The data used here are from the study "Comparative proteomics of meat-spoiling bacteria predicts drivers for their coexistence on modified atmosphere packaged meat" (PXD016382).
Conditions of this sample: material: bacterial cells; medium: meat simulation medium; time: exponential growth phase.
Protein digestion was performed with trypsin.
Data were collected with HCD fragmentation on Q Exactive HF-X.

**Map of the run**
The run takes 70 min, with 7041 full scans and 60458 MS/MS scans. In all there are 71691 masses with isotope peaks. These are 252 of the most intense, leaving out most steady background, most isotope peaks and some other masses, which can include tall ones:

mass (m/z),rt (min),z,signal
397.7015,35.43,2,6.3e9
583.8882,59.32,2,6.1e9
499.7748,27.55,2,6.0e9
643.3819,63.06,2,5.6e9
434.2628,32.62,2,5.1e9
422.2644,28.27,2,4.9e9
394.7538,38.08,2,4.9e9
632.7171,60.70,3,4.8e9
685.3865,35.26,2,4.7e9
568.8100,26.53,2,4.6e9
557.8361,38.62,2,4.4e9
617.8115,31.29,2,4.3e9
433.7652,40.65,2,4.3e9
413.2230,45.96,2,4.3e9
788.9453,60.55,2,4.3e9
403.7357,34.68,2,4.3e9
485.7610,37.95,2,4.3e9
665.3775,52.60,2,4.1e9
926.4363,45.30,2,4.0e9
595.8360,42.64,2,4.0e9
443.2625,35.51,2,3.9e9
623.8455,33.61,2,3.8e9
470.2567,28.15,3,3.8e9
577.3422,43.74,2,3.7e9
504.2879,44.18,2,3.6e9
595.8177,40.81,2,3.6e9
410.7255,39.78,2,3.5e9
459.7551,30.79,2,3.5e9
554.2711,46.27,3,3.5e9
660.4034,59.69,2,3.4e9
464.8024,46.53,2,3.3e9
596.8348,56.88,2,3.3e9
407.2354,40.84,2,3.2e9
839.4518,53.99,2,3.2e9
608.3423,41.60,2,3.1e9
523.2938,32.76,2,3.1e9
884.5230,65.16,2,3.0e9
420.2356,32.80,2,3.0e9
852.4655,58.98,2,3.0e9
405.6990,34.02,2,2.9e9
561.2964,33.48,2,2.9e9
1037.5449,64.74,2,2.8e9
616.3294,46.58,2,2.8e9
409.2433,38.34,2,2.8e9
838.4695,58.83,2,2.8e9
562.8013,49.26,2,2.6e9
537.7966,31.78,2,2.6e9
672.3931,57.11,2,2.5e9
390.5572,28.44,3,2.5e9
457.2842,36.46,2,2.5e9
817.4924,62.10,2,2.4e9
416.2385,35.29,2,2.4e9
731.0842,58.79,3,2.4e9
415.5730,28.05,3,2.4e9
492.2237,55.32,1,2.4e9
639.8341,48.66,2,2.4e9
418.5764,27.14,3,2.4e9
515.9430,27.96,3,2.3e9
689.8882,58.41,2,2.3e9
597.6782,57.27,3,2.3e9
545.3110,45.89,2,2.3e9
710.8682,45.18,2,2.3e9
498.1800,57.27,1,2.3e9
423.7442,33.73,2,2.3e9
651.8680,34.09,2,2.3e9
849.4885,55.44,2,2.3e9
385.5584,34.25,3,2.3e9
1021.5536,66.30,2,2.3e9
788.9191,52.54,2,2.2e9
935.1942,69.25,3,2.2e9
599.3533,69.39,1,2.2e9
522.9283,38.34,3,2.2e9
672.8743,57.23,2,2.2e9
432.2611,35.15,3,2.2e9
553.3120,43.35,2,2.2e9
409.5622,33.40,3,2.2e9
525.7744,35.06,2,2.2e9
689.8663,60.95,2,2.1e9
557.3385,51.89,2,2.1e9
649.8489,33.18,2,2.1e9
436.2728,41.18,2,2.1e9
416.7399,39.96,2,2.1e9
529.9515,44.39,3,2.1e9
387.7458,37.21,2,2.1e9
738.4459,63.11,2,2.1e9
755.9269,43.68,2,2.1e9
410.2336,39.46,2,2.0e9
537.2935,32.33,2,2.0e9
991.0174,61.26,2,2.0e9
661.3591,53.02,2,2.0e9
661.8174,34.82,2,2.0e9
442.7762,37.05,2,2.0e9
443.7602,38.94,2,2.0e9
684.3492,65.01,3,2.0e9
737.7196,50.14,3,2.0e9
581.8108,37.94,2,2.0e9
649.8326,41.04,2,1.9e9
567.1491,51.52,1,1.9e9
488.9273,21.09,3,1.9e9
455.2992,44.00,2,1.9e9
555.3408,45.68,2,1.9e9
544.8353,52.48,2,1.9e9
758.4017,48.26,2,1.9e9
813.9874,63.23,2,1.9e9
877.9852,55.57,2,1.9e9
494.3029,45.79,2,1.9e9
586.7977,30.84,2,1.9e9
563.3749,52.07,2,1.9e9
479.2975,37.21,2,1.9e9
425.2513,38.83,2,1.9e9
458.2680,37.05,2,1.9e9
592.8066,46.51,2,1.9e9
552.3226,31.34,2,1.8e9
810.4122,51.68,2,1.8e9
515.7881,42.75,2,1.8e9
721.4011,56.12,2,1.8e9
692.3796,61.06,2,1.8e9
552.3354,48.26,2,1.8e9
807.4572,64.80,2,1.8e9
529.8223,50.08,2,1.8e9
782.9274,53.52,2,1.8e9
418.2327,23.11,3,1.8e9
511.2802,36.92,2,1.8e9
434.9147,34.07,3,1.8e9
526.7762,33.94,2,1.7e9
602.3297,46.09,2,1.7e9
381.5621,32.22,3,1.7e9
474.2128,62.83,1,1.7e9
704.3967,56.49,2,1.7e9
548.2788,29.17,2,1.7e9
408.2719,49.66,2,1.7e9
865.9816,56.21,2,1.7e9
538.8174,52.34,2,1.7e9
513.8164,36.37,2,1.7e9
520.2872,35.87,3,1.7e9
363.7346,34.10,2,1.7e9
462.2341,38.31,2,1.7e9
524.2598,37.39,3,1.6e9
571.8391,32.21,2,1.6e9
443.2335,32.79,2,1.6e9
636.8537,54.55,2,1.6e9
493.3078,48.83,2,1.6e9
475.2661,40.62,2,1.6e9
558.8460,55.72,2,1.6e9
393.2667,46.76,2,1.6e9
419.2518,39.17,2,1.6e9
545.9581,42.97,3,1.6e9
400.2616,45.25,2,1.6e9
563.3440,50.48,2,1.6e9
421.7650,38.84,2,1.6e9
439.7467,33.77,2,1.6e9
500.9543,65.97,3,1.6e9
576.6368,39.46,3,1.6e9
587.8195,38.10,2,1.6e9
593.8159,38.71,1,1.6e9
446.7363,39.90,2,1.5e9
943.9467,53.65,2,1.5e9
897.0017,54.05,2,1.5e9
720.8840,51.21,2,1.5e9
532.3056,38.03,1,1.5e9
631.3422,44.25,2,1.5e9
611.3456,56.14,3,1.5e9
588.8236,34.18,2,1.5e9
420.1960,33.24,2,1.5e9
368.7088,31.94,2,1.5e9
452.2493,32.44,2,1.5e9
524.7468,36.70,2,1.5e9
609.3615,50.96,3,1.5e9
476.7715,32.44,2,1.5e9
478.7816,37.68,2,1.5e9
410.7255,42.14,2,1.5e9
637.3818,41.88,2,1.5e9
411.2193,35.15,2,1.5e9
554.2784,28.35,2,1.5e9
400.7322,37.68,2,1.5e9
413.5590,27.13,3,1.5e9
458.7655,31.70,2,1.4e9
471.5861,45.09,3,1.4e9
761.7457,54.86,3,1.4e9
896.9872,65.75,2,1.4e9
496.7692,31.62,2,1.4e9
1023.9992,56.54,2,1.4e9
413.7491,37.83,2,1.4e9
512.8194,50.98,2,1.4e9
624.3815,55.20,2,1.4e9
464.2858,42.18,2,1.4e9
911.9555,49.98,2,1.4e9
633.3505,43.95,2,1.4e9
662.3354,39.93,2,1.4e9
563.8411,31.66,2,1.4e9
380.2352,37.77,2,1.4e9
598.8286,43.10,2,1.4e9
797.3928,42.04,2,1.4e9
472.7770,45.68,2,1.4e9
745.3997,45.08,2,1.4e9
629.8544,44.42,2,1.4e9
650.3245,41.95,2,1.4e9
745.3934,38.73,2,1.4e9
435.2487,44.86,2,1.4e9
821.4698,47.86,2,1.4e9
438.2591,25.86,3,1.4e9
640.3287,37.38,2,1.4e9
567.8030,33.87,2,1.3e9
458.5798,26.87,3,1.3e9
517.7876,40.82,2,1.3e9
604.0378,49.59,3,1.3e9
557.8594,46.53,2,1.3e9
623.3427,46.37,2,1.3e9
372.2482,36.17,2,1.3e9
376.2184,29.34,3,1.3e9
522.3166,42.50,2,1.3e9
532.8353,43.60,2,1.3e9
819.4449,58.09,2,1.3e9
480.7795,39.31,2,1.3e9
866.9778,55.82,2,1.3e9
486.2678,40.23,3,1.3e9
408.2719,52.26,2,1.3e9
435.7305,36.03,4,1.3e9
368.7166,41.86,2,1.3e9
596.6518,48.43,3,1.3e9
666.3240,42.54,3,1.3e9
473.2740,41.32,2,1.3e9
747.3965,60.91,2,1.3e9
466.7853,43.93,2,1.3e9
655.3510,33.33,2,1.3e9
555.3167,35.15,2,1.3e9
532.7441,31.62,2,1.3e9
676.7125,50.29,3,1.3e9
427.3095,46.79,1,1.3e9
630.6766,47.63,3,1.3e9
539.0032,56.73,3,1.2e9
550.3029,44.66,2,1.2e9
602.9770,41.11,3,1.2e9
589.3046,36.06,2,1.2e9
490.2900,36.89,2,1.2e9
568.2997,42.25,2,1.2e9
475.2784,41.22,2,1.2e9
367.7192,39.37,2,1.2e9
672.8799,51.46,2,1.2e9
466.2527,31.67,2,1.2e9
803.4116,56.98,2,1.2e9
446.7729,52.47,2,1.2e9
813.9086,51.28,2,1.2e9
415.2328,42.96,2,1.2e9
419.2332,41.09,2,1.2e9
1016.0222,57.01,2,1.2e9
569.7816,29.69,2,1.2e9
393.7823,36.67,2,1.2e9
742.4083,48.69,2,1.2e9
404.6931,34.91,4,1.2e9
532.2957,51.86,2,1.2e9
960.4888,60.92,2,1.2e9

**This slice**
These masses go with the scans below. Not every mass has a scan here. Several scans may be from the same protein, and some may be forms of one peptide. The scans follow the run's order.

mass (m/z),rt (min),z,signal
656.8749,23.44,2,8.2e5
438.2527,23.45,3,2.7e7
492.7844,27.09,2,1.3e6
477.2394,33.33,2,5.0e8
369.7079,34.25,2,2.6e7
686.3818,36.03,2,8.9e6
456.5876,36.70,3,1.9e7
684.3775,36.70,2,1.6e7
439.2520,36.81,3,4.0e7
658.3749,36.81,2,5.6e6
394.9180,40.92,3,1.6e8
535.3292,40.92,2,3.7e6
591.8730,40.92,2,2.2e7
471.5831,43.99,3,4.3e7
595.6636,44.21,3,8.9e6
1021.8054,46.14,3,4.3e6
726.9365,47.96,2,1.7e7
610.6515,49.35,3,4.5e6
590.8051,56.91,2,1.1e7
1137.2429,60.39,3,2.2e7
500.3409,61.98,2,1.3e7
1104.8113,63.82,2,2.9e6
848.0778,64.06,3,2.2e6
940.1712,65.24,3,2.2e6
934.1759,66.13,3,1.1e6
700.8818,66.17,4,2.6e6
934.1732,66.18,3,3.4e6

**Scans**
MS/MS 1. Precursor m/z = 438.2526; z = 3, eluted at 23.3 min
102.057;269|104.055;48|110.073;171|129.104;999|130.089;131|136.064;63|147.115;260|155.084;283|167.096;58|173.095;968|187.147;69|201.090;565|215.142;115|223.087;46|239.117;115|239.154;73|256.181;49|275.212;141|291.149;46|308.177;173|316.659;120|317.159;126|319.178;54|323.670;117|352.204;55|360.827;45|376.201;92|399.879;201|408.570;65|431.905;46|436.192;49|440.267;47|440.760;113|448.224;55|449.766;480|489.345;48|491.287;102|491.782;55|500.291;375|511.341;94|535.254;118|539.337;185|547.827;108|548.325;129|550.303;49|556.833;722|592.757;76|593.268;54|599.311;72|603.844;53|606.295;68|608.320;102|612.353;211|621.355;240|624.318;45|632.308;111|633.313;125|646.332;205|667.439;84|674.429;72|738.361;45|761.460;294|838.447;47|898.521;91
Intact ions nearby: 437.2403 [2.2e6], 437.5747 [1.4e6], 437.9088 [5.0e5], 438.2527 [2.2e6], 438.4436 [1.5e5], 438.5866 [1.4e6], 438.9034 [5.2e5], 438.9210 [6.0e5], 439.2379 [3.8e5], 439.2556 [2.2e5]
Fragment ions: 129.10 is y1-H2O | 173.10 is a2 | 556.83 is y10(2+) | 201.09 is b2 | 449.77 is y8(2+) | 500.29 is y9(2+) | 761.46 is y7 | 102.06 is immonium E | 147.12 is y1 | 621.36 is y11(2+) | 612.35 is y11-H2O(2+) | 110.07 is immonium H | 275.21 is y2 | 130.09 is y1-NH3 | 548.33 is y10-NH3(2+) | 239.12 is TH internal | 215.14 is LT internal | 440.76 is y8-H2O(2+) | 547.83 is y10-H2O(2+) | 491.29 is y9-H2O(2+) | 898.52 is y8 | 674.43 is y6 | 187.15 is LT-CO internal | 352.20 is LTH internal | 489.35 is y4
Match: AELTHSANTLKK
Confidence in the match: 99%

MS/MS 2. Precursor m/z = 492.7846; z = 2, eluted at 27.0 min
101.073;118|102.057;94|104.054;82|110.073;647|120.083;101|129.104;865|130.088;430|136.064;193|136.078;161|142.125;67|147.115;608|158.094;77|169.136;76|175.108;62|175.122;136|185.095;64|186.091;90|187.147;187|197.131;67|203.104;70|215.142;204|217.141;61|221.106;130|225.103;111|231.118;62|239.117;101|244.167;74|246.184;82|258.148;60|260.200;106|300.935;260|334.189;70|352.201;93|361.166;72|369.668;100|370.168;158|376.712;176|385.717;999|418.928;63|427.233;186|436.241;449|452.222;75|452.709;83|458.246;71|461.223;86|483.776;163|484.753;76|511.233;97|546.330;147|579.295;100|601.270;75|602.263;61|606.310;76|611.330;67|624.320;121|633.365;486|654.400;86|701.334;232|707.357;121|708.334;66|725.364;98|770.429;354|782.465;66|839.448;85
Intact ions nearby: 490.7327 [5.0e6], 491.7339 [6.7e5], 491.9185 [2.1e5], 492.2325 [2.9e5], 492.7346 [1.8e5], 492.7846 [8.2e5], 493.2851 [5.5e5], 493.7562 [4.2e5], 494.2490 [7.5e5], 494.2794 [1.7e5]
Fragment ions: 385.72 is y7(2+) | 129.10 is y1-H2O | 110.07 is immonium H | 147.12 is y1 | 633.37 is y6 | 436.24 is y8(2+) | 130.09 is y1-NH3 | 770.43 is y7 | 215.14 is b2 | 187.15 is a2 | 427.23 is y8-H2O(2+) | 376.71 is y7-H2O(2+) | 483.78 is prec-H2O(2+) | 546.33 is y5 | 221.11 is TH-H2O internal | 624.32 is b6 | 707.36 is b7-H2O | 225.10 is HS internal | 260.20 is y2 | 239.12 is TH internal | 725.36 is b7 | 352.20 is b3 | 186.09 is AN internal | 158.09 is AN-CO internal | 606.31 is b6-H2O | 334.19 is b3-H2O | 197.13 is b2-H2O | 708.33 is b7-NH3
Match: LTHSANTLK
Confidence in the match: 99%

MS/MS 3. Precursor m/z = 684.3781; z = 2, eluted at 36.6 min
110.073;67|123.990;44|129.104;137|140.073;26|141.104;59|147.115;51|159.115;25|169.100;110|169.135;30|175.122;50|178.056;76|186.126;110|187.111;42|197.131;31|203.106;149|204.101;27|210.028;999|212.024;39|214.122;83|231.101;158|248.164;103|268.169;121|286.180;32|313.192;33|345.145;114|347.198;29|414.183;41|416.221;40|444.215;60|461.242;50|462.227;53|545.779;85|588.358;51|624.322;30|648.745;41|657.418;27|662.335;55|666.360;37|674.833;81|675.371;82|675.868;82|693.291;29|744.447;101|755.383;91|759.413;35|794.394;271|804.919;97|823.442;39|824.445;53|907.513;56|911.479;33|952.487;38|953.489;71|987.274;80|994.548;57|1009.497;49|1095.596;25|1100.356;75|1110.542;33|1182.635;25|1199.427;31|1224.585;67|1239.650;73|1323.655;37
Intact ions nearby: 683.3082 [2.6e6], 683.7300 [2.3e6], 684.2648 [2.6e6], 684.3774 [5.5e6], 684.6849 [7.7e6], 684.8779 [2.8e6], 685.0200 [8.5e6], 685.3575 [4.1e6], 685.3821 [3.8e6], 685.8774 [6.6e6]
Fragment ions: 169.10 is b2-NH3 | 186.13 is b2 | 744.45 is y8 | 675.37 is prec-H2O(2+) | 675.87 is prec-NH3(2+) | 1239.65 is y13 | 444.22 is b5-NH3 | 994.55 is y10 | 907.51 is y9 | 588.36 is y6 | 461.24 is b5 | 175.12 is y1 | 1095.60 is y11 | 1182.64 is y12
Match: KGSTSYGVASALAR
Confidence in the match: 99%

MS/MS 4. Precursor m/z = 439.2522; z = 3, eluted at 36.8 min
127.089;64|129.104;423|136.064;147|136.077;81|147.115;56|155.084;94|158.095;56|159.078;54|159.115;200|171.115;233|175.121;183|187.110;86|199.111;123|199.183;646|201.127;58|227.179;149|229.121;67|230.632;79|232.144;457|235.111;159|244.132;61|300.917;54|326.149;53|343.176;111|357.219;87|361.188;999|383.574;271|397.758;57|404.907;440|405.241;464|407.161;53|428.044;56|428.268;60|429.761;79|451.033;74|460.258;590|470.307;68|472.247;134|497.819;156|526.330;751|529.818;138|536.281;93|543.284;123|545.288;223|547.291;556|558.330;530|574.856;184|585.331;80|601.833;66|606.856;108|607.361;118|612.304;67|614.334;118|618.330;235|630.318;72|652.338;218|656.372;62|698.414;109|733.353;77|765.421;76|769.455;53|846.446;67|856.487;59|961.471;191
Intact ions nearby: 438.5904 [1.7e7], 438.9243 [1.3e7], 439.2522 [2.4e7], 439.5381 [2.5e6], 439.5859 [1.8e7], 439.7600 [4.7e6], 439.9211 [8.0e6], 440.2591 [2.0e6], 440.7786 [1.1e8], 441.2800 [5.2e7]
Fragment ions: 361.19 is y3 | 199.18 is a2 | 460.26 is y4 | 547.29 is y5 | 232.14 is y2 | 618.33 is y6 | 545.29 is y10(2+) | 159.12 is SV-CO internal | 961.47 is y9 | 175.12 is y1 | 227.18 is b2 | 472.25 is KDLD internal | 343.18 is y3-H2O | 698.41 is b6 | 536.28 is y10-H2O(2+) | 357.22 is IKD internal | 187.11 is SV internal | 230.63 is y4(2+) | 733.35 is y7 | 470.31 is b4 | 229.12 is DL internal | 846.45 is y8 | 601.83 is y11(2+) | 244.13 is KD internal | 856.49 is b8 | 201.13 is DL-CO internal | 158.10 is y1-NH3 | 159.08 is AS internal | 769.46 is b7
Match: IIKDLDASVEGR
Confidence in the match: 99%

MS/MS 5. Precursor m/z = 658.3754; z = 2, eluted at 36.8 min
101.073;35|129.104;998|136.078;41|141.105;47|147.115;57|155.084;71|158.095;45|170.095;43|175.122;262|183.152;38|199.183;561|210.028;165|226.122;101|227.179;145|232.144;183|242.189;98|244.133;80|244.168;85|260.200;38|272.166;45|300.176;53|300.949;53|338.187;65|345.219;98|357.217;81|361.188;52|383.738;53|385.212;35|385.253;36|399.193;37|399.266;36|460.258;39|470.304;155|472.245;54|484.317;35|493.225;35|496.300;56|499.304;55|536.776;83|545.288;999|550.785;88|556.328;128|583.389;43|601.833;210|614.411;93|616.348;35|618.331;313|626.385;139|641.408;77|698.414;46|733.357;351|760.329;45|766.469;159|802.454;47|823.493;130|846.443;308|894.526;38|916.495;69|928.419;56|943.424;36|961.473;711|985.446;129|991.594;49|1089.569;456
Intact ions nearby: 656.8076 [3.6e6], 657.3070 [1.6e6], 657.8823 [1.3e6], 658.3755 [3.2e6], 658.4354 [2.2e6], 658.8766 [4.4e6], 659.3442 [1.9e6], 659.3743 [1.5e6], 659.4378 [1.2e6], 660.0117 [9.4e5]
Same neutral mass as scan 4, in a different charge state and at about the same time. The peaks in common include that scan's y3, y4, y6, y7, y8, y9, y10(2+) and y11(2+).
Fragment ions: 545.29 is y10(2+) | 961.47 is y9 | 199.18 is a2 | 1089.57 is y10 | 733.36 is y7 | 618.33 is y6 | 846.44 is y8 | 175.12 is y1 | 601.83 is y11(2+) | 232.14 is y2 | 470.30 is b4 | 227.18 is b2 | 242.19 is IK internal | 536.78 is y10-NH3(2+) | 357.22 is IKD internal | 244.13 is KD internal | 472.25 is KDLD internal | 361.19 is y3 | 698.41 is b6 | 158.10 is y1-NH3 | 583.39 is b5 | 460.26 is y4
Match: IIKDLDASVEGR
Confidence in the match: 99%

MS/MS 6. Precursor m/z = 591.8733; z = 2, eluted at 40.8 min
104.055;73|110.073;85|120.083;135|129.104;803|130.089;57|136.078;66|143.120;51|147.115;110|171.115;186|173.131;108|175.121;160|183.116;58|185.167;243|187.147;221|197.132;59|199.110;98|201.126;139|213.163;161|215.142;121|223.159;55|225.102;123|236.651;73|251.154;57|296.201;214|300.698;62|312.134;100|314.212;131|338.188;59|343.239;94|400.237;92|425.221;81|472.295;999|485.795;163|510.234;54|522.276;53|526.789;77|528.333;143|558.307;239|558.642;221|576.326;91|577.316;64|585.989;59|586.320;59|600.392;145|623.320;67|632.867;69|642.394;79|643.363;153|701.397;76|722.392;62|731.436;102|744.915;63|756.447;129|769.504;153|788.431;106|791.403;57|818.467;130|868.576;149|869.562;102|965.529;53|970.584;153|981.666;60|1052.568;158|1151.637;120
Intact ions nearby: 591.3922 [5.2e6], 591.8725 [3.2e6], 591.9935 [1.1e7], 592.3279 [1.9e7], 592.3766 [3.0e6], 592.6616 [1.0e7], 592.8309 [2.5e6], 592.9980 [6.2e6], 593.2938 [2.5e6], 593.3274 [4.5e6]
Fragment ions: 185.17 is a2 | 296.20 is b3-H2O | 485.80 is y9(2+) | 213.16 is b2 | 175.12 is y1 | 643.36 is y6 | 970.58 is y9 | 528.33 is y5 | 314.21 is b3 | 756.45 is y7 | 400.24 is y4
Match: LVTLLDKPAGR
Confidence in the match: 99%
Probable co-eluting peptide: TPSSHIVSFSMKPVTR/3 at m/z 591.99, with 199.11 is b2 | 472.30 is y4 | 510.23 is b5 | 600.39 is y5 | 623.32 is b6 | 722.39 is b7 | 731.44 is y6 | 818.47 is y7 | 1052.57 is y9 | 1151.64 is y10

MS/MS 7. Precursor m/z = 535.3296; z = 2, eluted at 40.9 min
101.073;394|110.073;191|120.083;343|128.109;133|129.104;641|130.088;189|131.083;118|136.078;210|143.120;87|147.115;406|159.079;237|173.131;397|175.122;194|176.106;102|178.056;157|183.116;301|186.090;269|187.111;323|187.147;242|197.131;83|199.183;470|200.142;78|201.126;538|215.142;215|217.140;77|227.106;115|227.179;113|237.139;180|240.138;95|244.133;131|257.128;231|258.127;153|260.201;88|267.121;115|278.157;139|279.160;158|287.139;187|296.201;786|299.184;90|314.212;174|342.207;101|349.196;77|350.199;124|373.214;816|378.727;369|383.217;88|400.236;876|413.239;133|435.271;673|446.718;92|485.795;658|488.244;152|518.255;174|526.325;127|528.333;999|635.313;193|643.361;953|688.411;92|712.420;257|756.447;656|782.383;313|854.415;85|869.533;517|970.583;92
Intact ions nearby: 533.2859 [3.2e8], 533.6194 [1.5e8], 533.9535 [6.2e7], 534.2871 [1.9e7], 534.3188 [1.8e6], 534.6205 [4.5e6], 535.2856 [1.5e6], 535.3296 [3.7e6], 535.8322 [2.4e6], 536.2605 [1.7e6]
Against scan 6, this peptide measures about 113.09 Da lighter. The two peak together, so the shorter may have broken off the longer in the ion source. Shared peaks include scan 6's y1, y4, y5, y6, y7, y9 and y9(2+). Shifted by that mass: that scan's b3 to 201.13 (b2 here).
Fragment ions: 528.33 is y5 | 643.36 is y6 | 400.24 is y4 | 296.20 is b3-H2O | 435.27 is y8(2+) | 485.80 is y9(2+) | 756.45 is y7 | 201.13 is b2 | 869.53 is y8 | 199.18 is LL-CO internal | 173.13 is a2 | 378.73 is y7(2+) | 183.12 is b2-H2O | 187.15 is TL-CO internal | 215.14 is TL internal | 175.12 is y1 | 314.21 is b3 | 244.13 is DK internal | 526.33 is prec-H2O(2+) | 227.18 is LL internal | 342.21 is LLD internal | 970.58 is y9 | 197.13 is TL-H2O internal
Match: VTLLDKPAGR
Confidence in the match: 99%

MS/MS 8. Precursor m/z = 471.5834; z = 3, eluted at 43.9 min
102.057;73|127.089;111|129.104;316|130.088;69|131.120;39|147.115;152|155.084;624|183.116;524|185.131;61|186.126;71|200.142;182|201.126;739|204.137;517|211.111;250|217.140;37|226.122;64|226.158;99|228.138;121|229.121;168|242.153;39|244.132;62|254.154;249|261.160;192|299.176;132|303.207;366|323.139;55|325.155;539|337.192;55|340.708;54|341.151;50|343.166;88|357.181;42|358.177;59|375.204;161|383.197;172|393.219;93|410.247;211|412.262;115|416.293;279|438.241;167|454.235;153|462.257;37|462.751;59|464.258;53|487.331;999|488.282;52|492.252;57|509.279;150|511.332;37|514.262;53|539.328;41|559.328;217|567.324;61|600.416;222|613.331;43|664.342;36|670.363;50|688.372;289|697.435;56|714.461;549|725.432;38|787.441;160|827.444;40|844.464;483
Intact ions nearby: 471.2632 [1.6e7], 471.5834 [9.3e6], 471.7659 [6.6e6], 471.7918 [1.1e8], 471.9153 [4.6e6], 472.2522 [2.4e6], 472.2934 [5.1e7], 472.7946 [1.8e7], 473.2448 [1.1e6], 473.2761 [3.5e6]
Fragment ions: 514.26 is y4 | 613.33 is y5 | 242.15 is b2
Match: LQMINAEVMAHR
Confidence in the match: 60%
Also possible: other 40%

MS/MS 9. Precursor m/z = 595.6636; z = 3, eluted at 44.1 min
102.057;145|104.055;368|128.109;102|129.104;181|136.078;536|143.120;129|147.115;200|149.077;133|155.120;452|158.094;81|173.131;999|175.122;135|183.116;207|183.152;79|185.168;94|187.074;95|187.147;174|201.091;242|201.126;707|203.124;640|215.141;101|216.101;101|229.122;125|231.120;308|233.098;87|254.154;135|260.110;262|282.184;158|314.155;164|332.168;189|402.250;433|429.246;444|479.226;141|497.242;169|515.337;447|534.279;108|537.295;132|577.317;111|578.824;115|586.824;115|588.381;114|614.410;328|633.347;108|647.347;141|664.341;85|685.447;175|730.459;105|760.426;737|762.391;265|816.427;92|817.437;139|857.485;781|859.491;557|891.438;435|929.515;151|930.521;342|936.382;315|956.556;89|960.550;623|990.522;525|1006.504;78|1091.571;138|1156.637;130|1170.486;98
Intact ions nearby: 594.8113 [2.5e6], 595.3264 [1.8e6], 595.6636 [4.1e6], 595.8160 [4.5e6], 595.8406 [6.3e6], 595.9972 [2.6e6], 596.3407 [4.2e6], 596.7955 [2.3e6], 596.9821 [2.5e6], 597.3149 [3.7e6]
Fragment ions: 857.49 is y7 | 760.43 is y6 | 429.25 is y7(2+) | 147.12 is y1 | 129.10 is y1-H2O | 497.24 is b5-H2O | 102.06 is a1 | 647.35 is y5 | 1156.64 is y10 | 578.82 is y10(2+) | 187.07 is b2 | 956.56 is y8
Match: EGINTIAEVPLNEKEK via the M+1 peak
Confidence in the match: 90%

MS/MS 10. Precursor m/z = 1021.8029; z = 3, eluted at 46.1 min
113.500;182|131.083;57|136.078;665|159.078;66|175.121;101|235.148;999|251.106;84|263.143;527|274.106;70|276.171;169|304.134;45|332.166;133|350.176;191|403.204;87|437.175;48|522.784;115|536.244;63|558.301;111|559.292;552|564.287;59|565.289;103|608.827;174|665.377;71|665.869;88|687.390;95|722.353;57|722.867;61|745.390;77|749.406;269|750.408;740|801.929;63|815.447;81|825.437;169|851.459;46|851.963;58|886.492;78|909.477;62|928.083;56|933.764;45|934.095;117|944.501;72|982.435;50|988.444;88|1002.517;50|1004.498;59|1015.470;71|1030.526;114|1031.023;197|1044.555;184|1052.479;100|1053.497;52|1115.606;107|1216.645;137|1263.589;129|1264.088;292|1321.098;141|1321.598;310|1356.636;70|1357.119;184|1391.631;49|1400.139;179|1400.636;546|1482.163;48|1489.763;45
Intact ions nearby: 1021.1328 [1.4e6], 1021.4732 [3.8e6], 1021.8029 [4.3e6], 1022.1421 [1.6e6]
Fragment ions: 136.08 is immonium Y | 559.29 is y5 | 1321.60 is b25-NH3(2+) | 1044.56 is y10 | 608.83 is y12(2+) | 276.17 is y2 | 1321.10 is b25-H2O(2+) | 1216.65 is y12 | 522.78 is y10(2+) | 558.30 is y11(2+) | 1115.61 is y11 | 175.12 is y1 | 687.39 is y6 | 251.11 is b2 | 815.45 is y7 | 886.49 is y8 | 745.39 is y14(2+) | 801.93 is y15(2+) | 1489.76 is y14 | 304.13 is b3-H2O
Match: YSAEYSDC[Carbamidomethyl]ADADIIC[Carbamidomethyl]ITAGTAQKPGETR
Confidence in the match: 90%

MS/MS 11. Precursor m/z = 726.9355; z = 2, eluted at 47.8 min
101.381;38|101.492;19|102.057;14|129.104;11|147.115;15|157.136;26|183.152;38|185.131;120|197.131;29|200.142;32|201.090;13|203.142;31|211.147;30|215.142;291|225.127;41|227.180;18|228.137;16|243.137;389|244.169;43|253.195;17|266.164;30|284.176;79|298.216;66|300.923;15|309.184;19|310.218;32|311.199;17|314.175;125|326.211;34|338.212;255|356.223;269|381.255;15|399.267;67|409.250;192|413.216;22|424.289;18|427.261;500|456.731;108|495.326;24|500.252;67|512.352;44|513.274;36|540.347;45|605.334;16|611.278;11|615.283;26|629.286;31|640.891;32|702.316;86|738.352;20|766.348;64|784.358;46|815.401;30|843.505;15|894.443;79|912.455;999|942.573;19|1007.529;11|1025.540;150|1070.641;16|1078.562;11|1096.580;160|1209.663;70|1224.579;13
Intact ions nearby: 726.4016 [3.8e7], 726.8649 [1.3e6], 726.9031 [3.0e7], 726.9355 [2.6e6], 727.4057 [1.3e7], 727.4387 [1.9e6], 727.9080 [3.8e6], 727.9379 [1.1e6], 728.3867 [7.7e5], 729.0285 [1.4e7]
Fragment ions: 540.35 is y5-NH3 | 244.17 is y2 | 326.21 is y3-NH3 | 640.89 is y12(2+) | 942.57 is y9 | 1070.64 is y10 | 147.12 is y1 | 843.51 is y8 | 129.10 is y1-H2O
Match: ATPLQVNTATIVPK
Confidence in the match: 90%
Probable co-eluting peptide: EIIALPISDSEHK/2 at m/z 726.40, with 243.14 is b2 | 284.18 is y2 | 356.22 is b3 | 427.26 is b4 | 500.25 is y4 | 615.28 is y5 | 702.32 is y6 | 815.40 is y7 | 912.46 is y8 | 1025.54 is y9 | 1096.58 is y10 | 1209.66 is y11

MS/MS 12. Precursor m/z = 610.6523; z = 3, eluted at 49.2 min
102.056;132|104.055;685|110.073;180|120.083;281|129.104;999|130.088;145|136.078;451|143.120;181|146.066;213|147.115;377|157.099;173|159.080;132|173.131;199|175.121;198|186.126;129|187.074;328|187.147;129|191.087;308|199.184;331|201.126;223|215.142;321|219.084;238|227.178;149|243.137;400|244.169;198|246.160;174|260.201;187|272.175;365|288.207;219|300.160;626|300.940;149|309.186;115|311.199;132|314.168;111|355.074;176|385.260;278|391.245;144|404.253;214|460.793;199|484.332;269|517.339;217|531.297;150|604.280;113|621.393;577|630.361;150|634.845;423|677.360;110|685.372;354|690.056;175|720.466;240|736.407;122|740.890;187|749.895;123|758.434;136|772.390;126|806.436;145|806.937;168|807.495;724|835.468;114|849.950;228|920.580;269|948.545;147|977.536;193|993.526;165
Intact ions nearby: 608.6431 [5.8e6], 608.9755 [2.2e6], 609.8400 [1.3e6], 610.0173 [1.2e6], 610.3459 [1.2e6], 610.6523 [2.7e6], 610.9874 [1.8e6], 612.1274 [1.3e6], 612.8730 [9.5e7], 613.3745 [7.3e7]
Fragment ions: 129.10 is y1-H2O | 104.06 is immonium M | 634.85 is y11(2+) | 147.12 is y1 | 685.37 is y12(2+) | 191.09 is a2 | 219.08 is b2 | 849.95 is y15(2+) | 260.20 is y2 | 740.89 is y13-H2O(2+) | 110.07 is immonium H | 806.94 is y14(2+) isotope | 130.09 is y1-NH3 | 806.44 is y14(2+) | 391.25 is y3 | 102.06 is immonium E | 749.90 is y13(2+) | 604.28 is b11-H2O(2+)
Match: MSLETPSHENVTIMLK
Confidence in the match: 99%

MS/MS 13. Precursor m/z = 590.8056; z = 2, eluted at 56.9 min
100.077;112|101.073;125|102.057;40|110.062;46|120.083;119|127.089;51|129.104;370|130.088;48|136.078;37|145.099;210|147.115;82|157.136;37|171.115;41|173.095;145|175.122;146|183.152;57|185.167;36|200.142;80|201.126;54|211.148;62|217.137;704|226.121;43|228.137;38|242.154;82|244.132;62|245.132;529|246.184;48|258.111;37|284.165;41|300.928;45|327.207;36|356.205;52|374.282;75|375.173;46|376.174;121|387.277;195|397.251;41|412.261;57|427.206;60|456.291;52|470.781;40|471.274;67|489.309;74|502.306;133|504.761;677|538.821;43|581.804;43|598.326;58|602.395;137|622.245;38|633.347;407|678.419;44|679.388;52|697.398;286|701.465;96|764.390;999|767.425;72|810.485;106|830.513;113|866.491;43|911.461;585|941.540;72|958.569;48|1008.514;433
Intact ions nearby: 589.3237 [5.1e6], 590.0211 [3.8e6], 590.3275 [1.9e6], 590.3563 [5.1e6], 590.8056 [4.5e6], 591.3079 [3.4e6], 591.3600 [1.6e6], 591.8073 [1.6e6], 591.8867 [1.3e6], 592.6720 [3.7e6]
Fragment ions: 764.39 is y6 | 217.14 is PF-CO internal | 504.76 is y8(2+) | 911.46 is y7 | 245.13 is PF internal | 1008.51 is y8 | 633.35 is y5 | 145.10 is a2 | 387.28 is y3 | 175.12 is y1 | 173.10 is b2 | 502.31 is y4 | 376.17 is PFM internal | 120.08 is immonium F | 242.15 is a3 | 581.80 is prec-H2O(2+) | 622.25 is PFMMD internal
Match: ATPFMMDLVR
Confidence in the match: 99%

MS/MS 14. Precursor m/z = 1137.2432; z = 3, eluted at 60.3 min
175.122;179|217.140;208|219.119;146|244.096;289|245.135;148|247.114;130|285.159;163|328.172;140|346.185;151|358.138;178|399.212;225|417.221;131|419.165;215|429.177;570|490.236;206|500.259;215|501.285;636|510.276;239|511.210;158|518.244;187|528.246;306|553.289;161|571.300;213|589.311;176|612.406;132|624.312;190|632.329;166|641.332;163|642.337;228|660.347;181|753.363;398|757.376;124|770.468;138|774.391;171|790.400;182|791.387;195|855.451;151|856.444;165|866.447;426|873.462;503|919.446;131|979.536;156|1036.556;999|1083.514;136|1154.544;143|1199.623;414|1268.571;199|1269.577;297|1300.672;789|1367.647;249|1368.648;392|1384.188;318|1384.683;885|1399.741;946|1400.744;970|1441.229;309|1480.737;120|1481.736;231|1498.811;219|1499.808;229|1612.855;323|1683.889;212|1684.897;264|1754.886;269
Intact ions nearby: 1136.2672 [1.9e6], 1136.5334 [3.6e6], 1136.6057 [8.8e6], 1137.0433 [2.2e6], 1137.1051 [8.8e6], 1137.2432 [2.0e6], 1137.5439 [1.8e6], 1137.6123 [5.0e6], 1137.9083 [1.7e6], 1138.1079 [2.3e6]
Fragment ions: 1384.68 is y26(2+) isotope | 429.18 is b4 | 1384.19 is y26(2+) | 528.25 is b5 | 244.10 is b2 | 1481.74 is y28-NH3(2+) | 642.34 is b6 isotope | 624.31 is b6-NH3 | 175.12 is y1 | 358.14 is b3 | 641.33 is b6 | 770.47 is y8
Match: NENAVLPVSAYMDGSHYGIEDVYLGTPAVIGR via the M+2 peak
Confidence in the match: 60%
Also possible: other 40%

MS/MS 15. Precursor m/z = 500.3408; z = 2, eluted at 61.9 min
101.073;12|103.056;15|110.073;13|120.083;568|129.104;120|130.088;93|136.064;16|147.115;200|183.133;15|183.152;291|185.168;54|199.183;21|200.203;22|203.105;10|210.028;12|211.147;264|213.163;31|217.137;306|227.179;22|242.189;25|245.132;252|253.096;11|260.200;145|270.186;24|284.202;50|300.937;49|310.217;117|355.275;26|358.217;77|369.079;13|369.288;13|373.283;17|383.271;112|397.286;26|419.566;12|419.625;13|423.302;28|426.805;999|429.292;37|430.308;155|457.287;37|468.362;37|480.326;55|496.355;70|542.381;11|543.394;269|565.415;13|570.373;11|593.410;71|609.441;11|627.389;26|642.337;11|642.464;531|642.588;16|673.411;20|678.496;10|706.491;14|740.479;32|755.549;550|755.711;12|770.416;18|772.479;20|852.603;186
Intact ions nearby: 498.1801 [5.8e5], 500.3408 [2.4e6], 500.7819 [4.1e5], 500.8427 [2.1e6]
Fragment ions: 426.81 is y8(2+) | 120.08 is immonium F | 755.55 is y7 | 642.46 is y6 | 217.14 is a2 | 183.15 is PL-CO internal | 543.39 is y5 | 211.15 is PL internal | 245.13 is b2 | 147.12 is y1 | 852.60 is y8 | 430.31 is y4 | 260.20 is y2 | 129.10 is y1-H2O | 310.22 is PLV internal | 383.27 is LVIG internal | 130.09 is y1-NH3 | 358.22 is b3 | 593.41 is PLVIGI internal | 480.33 is PLVIG internal | 185.17 is LV-CO internal | 284.20 is IGI internal | 429.29 is a4 | 457.29 is b4 | 740.48 is b7 | 213.16 is LV internal | 423.30 is PLVI internal | 355.28 is y3-H2O | 627.39 is b6 | 397.29 is IGIL internal | 242.19 is y2-H2O | 270.19 is VIG internal | 227.18 is IL internal | 199.18 is IL-CO internal | 373.28 is y3 | 542.38 is a5 | 570.37 is b5
Match: FPLVIGILK
Confidence in the match: 99%

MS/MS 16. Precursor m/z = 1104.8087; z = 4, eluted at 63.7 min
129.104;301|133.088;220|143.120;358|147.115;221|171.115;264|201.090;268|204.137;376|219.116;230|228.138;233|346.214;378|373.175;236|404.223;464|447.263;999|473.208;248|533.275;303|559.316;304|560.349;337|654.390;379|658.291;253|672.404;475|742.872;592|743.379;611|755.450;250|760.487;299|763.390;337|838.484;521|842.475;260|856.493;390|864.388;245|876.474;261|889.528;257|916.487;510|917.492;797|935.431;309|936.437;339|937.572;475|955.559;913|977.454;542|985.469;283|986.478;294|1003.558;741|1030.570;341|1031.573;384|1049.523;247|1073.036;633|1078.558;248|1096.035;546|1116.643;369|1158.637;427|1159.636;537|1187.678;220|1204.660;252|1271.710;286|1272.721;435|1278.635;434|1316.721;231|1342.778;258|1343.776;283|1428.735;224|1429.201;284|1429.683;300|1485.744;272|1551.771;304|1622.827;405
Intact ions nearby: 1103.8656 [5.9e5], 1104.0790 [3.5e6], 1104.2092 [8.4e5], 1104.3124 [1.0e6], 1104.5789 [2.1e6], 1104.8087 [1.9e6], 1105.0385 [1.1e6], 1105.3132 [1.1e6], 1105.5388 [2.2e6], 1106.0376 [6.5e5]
Fragment ions: 447.26 is y4 | 1003.56 is y9 | 346.21 is y3 | 1116.64 is y10 | 143.12 is a2 | 560.35 is y5 | 129.10 is y1-H2O | 171.12 is b2 | 1078.56 is y20-NH3(2+) | 373.18 is b4 | 228.14 is VGA internal | 1316.72 is y12 | 1428.74 is y13-NH3 | 147.12 is y1 | 1187.68 is y11
Match: AVDSVEEN[Deamidated]NLFQIHEHPNPAC[Carbamidomethyl]LVGANIEEALNESLITAQK via the M+1 peak
Confidence in the match: 25%
Also possible: AVDSVEENNLFQIHEHPN[Deamidated]PAC[Carbamidomethyl]LVGANIEEALNESLITAQK via the M+1 peak 20%; AVDSVEENN[Deamidated]LFQIHEHPNPAC[Carbamidomethyl]LVGANIEEALNESLITAQK via the M+1 peak 20%; AVDSVEENNLFQIHEHPNPAC[Carbamidomethyl]LVGAN[Deamidated]IEEALNESLITAQK via the M+1 peak 15%; other 20%

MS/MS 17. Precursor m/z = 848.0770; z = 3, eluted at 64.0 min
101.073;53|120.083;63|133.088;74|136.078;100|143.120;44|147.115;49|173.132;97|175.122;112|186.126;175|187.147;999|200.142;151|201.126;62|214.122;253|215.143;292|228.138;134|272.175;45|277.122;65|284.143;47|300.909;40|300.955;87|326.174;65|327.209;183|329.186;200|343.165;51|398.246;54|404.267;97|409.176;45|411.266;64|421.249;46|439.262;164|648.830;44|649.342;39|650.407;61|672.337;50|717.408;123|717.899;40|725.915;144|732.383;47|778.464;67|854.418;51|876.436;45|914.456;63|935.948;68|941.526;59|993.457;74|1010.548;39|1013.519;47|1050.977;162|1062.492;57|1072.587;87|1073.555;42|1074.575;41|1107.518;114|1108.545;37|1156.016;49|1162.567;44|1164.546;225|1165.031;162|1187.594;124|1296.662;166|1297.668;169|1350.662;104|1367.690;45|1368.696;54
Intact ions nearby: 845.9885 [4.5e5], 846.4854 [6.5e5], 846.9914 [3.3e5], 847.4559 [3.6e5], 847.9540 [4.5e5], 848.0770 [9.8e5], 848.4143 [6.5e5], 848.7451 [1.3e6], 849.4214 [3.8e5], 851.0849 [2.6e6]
Fragment ions: 187.15 is a2 | 215.14 is b2 | 1164.55 is y18(2+) | 329.19 is b3 | 1050.98 is y16(2+) | 200.14 is IN-CO internal | 228.14 is IN internal | 1187.59 is y9 | 1107.52 is y17(2+) | 175.12 is y1 | 1350.66 is y10 | 136.08 is immonium Y | 173.13 is VT-CO internal | 404.27 is y3 | 1072.59 is y8 | 993.46 is y15(2+) | 935.95 is y14(2+) | 778.46 is y6 | 120.08 is immonium F | 201.13 is VT internal | 650.41 is y5 | 941.53 is y7 | 101.07 is immonium Q | 854.42 is y13(2+) | 343.17 is NLD internal | 672.34 is b6 | 1156.02 is y18-NH3(2+) | 732.38 is y11(2+)
Match: TINLDDYEDLYDMYQFVTKR
Confidence in the match: 99%

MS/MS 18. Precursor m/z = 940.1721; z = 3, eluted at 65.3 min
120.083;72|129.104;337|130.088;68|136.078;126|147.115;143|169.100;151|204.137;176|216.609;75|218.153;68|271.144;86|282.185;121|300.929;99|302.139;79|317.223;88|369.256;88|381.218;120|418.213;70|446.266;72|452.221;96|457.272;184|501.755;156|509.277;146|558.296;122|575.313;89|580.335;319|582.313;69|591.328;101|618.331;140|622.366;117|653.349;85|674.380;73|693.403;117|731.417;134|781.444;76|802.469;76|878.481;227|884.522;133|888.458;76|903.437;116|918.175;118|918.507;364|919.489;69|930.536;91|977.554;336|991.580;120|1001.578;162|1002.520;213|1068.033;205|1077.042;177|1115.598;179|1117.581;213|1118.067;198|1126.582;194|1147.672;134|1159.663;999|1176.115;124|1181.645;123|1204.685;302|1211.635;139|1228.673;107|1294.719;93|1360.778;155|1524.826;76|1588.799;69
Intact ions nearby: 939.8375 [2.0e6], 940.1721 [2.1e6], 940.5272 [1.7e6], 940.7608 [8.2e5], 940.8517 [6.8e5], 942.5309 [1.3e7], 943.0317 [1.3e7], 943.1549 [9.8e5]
Fragment ions: 918.51 is prec-CH4SO(3+) isotope | 129.10 is y1-H2O | 1002.52 is b8 | 1115.60 is b9 | 204.14 is y2 | 1001.58 is y9 | 501.76 is b8(2+) | 147.12 is y1 | 1211.64 is b10-NH3 | 558.30 is b9(2+) | 918.18 is prec-CH4SO(3+) | 622.37 is y11(2+) | 903.44 is b7 | 1228.67 is b10 | 452.22 is b7(2+) | 930.54 is y8 | 575.31 is y5 | 317.22 is y3 | 802.47 is y7 | 674.38 is y6 | 446.27 is y4 | 1588.80 is y14 | 130.09 is y1-NH3
Match: M[Oxidation]REDILEVLISEEEIAQKVEELGK via the M+2 peak
Confidence in the match: 99%

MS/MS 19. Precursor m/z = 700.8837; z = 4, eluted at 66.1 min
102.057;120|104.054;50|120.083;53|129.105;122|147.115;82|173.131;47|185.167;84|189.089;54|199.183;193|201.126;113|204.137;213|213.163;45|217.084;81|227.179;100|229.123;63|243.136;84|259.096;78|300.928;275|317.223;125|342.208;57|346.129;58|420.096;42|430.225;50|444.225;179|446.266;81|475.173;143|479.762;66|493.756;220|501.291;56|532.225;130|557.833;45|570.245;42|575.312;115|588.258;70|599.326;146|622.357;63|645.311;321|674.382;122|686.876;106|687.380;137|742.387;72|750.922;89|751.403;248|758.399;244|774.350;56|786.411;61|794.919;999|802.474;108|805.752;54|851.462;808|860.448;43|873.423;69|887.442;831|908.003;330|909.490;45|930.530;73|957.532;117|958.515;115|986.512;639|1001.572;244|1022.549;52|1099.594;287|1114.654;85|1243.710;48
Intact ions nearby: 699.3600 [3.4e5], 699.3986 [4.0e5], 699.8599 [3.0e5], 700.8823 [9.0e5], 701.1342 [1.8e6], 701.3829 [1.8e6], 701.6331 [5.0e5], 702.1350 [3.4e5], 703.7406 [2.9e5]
Fragment ions: 794.92 is y14(2+) | 887.44 is b7 | 851.46 is y15(2+) | 986.51 is b8 | 908.00 is y16(2+) | 645.31 is b5 | 1099.59 is b9 | 751.40 is y13(2+) | 758.40 is b6 | 1001.57 is y9 | 493.76 is b8(2+) | 204.14 is y2 | 199.18 is IL-CO internal | 444.23 is b7(2+) | 475.17 is SEEE internal | 687.38 is y12(2+) isotope | 532.23 is b4 | 317.22 is y3 | 674.38 is y6 | 129.11 is y1-H2O | 102.06 is immonium E | 957.53 is y17(2+) | 575.31 is y5 | 958.52 is a8 | 201.13 is IS internal | 802.47 is y7 | 686.88 is y12(2+) | 227.18 is IL internal | 1114.65 is y10 | 243.14 is LE internal | 185.17 is VL-CO internal | 147.12 is y1 | 446.27 is y4 | 217.08 is SE internal | 259.10 is EE internal | 930.53 is y8 | 742.39 is y13-H2O(2+) | 622.36 is y11(2+) | 229.12 is DI internal | 786.41 is y14-NH3(2+) | 346.13 is SEE internal | 342.21 is DIL internal | 501.29 is y9(2+) | 189.09 is SE-CO internal | 104.05 is immonium M | 1243.71 is y11 | 173.13 is IS-CO internal | 557.83 is y10(2+) | 213.16 is VL internal
Match: MREDILEVLISEEEIAQKVEELGK
Confidence in the match: 99%

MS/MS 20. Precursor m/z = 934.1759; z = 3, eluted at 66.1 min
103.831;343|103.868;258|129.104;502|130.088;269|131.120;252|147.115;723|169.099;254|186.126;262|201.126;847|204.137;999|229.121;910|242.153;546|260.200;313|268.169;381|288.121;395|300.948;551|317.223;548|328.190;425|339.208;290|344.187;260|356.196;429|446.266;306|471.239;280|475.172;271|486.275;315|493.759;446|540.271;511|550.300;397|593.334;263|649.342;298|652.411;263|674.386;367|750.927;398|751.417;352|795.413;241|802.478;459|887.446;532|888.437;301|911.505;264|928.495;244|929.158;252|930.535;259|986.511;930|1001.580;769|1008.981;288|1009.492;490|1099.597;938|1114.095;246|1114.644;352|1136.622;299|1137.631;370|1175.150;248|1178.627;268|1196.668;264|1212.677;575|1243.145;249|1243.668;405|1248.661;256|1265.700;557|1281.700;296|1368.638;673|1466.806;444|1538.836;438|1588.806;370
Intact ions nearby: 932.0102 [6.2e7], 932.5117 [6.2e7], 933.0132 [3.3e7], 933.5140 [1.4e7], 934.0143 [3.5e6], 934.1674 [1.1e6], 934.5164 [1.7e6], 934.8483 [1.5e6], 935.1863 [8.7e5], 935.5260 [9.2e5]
Same neutral mass as scan 19, at another charge and at about the same time. Shared peaks include scan 19's y2, y3, y4, y6, y7, y8, y9 and y10.
Fragment ions: 204.14 is y2 | 1099.60 is b9 | 986.51 is b8 | 1001.58 is y9 | 147.12 is y1 | 1212.68 is b10 | 317.22 is y3 | 887.45 is b7 | 129.10 is y1-H2O | 802.48 is y7 | 493.76 is b8(2+) | 550.30 is b9(2+) | 1588.81 is y14 | 674.39 is y6 | 1114.64 is y10 | 446.27 is y4 | 1281.70 is b11-H2O | 475.17 is SEEE internal | 130.09 is y1-NH3 | 186.13 is y2-H2O | 930.54 is y8 | 1248.66 is y22-NH3(2+) | 928.50 is prec-NH3(3+)
Match: MREDILEVLISEEEIAQKVEELGK
Confidence in the match: 99%

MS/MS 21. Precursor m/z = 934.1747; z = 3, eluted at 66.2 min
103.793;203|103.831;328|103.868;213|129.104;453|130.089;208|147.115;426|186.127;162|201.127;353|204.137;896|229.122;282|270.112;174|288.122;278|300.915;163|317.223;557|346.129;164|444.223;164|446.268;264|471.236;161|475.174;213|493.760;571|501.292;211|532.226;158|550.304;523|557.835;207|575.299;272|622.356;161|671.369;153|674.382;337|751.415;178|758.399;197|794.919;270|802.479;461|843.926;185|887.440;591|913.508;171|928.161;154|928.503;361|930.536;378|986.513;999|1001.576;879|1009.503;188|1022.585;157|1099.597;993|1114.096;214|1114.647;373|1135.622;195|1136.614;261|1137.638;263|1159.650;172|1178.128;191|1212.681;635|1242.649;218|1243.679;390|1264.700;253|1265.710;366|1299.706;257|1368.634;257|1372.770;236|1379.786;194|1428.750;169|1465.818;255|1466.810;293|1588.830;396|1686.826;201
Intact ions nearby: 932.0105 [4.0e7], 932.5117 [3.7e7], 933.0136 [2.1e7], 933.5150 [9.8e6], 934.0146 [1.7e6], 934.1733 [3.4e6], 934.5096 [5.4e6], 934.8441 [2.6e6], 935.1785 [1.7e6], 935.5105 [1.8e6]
Same neutral mass as scan 19, at another charge and at about the same time. The peaks in common include scan 19's y6, y7, y8, y9, y9(2+), y10(2+), y11(2+) and y14(2+).
Fragment ions: 986.51 is b8 | 1099.60 is b9 | 204.14 is y2 | 1001.58 is y9 | 1212.68 is b10 | 887.44 is b7 | 493.76 is b8(2+) | 317.22 is y3 | 550.30 is b9(2+) | 802.48 is y7 | 129.10 is y1-H2O | 147.12 is y1 | 1588.83 is y14 | 930.54 is y8 | 928.50 is prec-NH3(3+) | 201.13 is IS internal | 674.38 is y6 | 229.12 is DI internal | 794.92 is y14(2+) | 446.27 is y4 | 1299.71 is b11 | 1242.65 is b21(2+) | 475.17 is SEEE internal | 501.29 is y9(2+) | 130.09 is y1-NH3 | 557.84 is y10(2+) | 758.40 is b6 | 1178.13 is b20(2+) | 843.93 is b14(2+) | 913.51 is y8-NH3 | 1428.75 is b12 | 346.13 is SEE internal | 444.22 is b7(2+) | 186.13 is y2-H2O | 622.36 is y11(2+) | 532.23 is b4 | 928.16 is prec-H2O(3+)
Match: MREDILEVLISEEEIAQKVEELGK
Confidence in the match: 99%

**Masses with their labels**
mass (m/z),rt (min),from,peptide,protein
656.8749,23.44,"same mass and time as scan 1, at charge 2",AELTHSANTLKK,ldhL
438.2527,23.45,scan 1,AELTHSANTLKK,ldhL
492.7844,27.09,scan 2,LTHSANTLK,ldhL
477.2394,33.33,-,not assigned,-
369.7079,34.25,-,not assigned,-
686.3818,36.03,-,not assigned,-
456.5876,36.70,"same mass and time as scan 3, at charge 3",KGSTSYGVASALAR,ldhL
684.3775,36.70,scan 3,KGSTSYGVASALAR,ldhL
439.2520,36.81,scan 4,IIKDLDASVEGR,hpt
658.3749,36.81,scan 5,IIKDLDASVEGR,hpt
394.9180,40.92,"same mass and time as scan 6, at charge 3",LVTLLDKPAGR,hpt
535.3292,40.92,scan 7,VTLLDKPAGR,hpt
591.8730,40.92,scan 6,LVTLLDKPAGR,hpt
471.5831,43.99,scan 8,LQMINAEVMAHR (uncertain),"DUF1128 domain-containing protein (A0A1D2LEA2), if the peptide is right"
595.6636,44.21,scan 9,EGINTIAEVPLNEKEK via the M+1 peak,ldhL
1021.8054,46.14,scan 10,YSAEYSDC[Carbamidomethyl]ADADIIC[Carbamidomethyl]ITAGTAQKPGETR,ldhL
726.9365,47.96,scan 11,ATPLQVNTATIVPK,Putative hemin transport system permease protein HrtB (A0A1D2KZ04)
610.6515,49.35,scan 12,MSLETPSHENVTIMLK,DUF1128 domain-containing protein (A0A1D2LEA2)
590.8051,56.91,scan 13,ATPFMMDLVR,hpt
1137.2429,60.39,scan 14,NENAVLPVSAYMDGSHYGIEDVYLGTPAVIGR via the M+2 peak (uncertain),"ldhL, if the peptide is right"
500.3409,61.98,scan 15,FPLVIGILK,hpt
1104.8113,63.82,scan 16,AVDSVEEN[Deamidated]NLFQIHEHPNPAC[Carbamidomethyl]LVGANIEEALNESLITAQK via the M+1 peak (only a guess),"Rrf2 family transcriptional regulator (A0A1D2LF47), if the peptide is right"
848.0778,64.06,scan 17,TINLDDYEDLYDMYQFVTKR,DUF1128 domain-containing protein (A0A1D2LEA2)
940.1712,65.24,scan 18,M[Oxidation]REDILEVLISEEEIAQKVEELGK via the M+2 peak,hpt
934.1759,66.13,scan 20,MREDILEVLISEEEIAQKVEELGK,hpt
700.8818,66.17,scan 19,MREDILEVLISEEEIAQKVEELGK,hpt
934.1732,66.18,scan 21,MREDILEVLISEEEIAQKVEELGK,hpt

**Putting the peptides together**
- Scans 1, 2, 3, 9 and 10: 5 peptides of L-lactate dehydrogenase (ldhL, A0A2X0QLU9). These scans cover residues 64-91, 226-239 and 279-306 of its 317 residues. Scan 14 may belong here too.
- Scans 4, 5, 6, 7, 13, 15, 18, 19, 20 and 21: 6 peptides of Hypoxanthine phosphoribosyltransferase (hpt, A0A1D2L0M0). These scans cover residues 1-24, 34-42, 44-53, 81-92 and 124-134 of its 179 residues.
- Scans 12 and 17: 2 peptides of DUF1128 domain-containing protein (CNY62_08725, A0A1D2LEA2). These scans cover residues 1-16 and 34-53 of its 76 residues. Scan 8 may belong here too.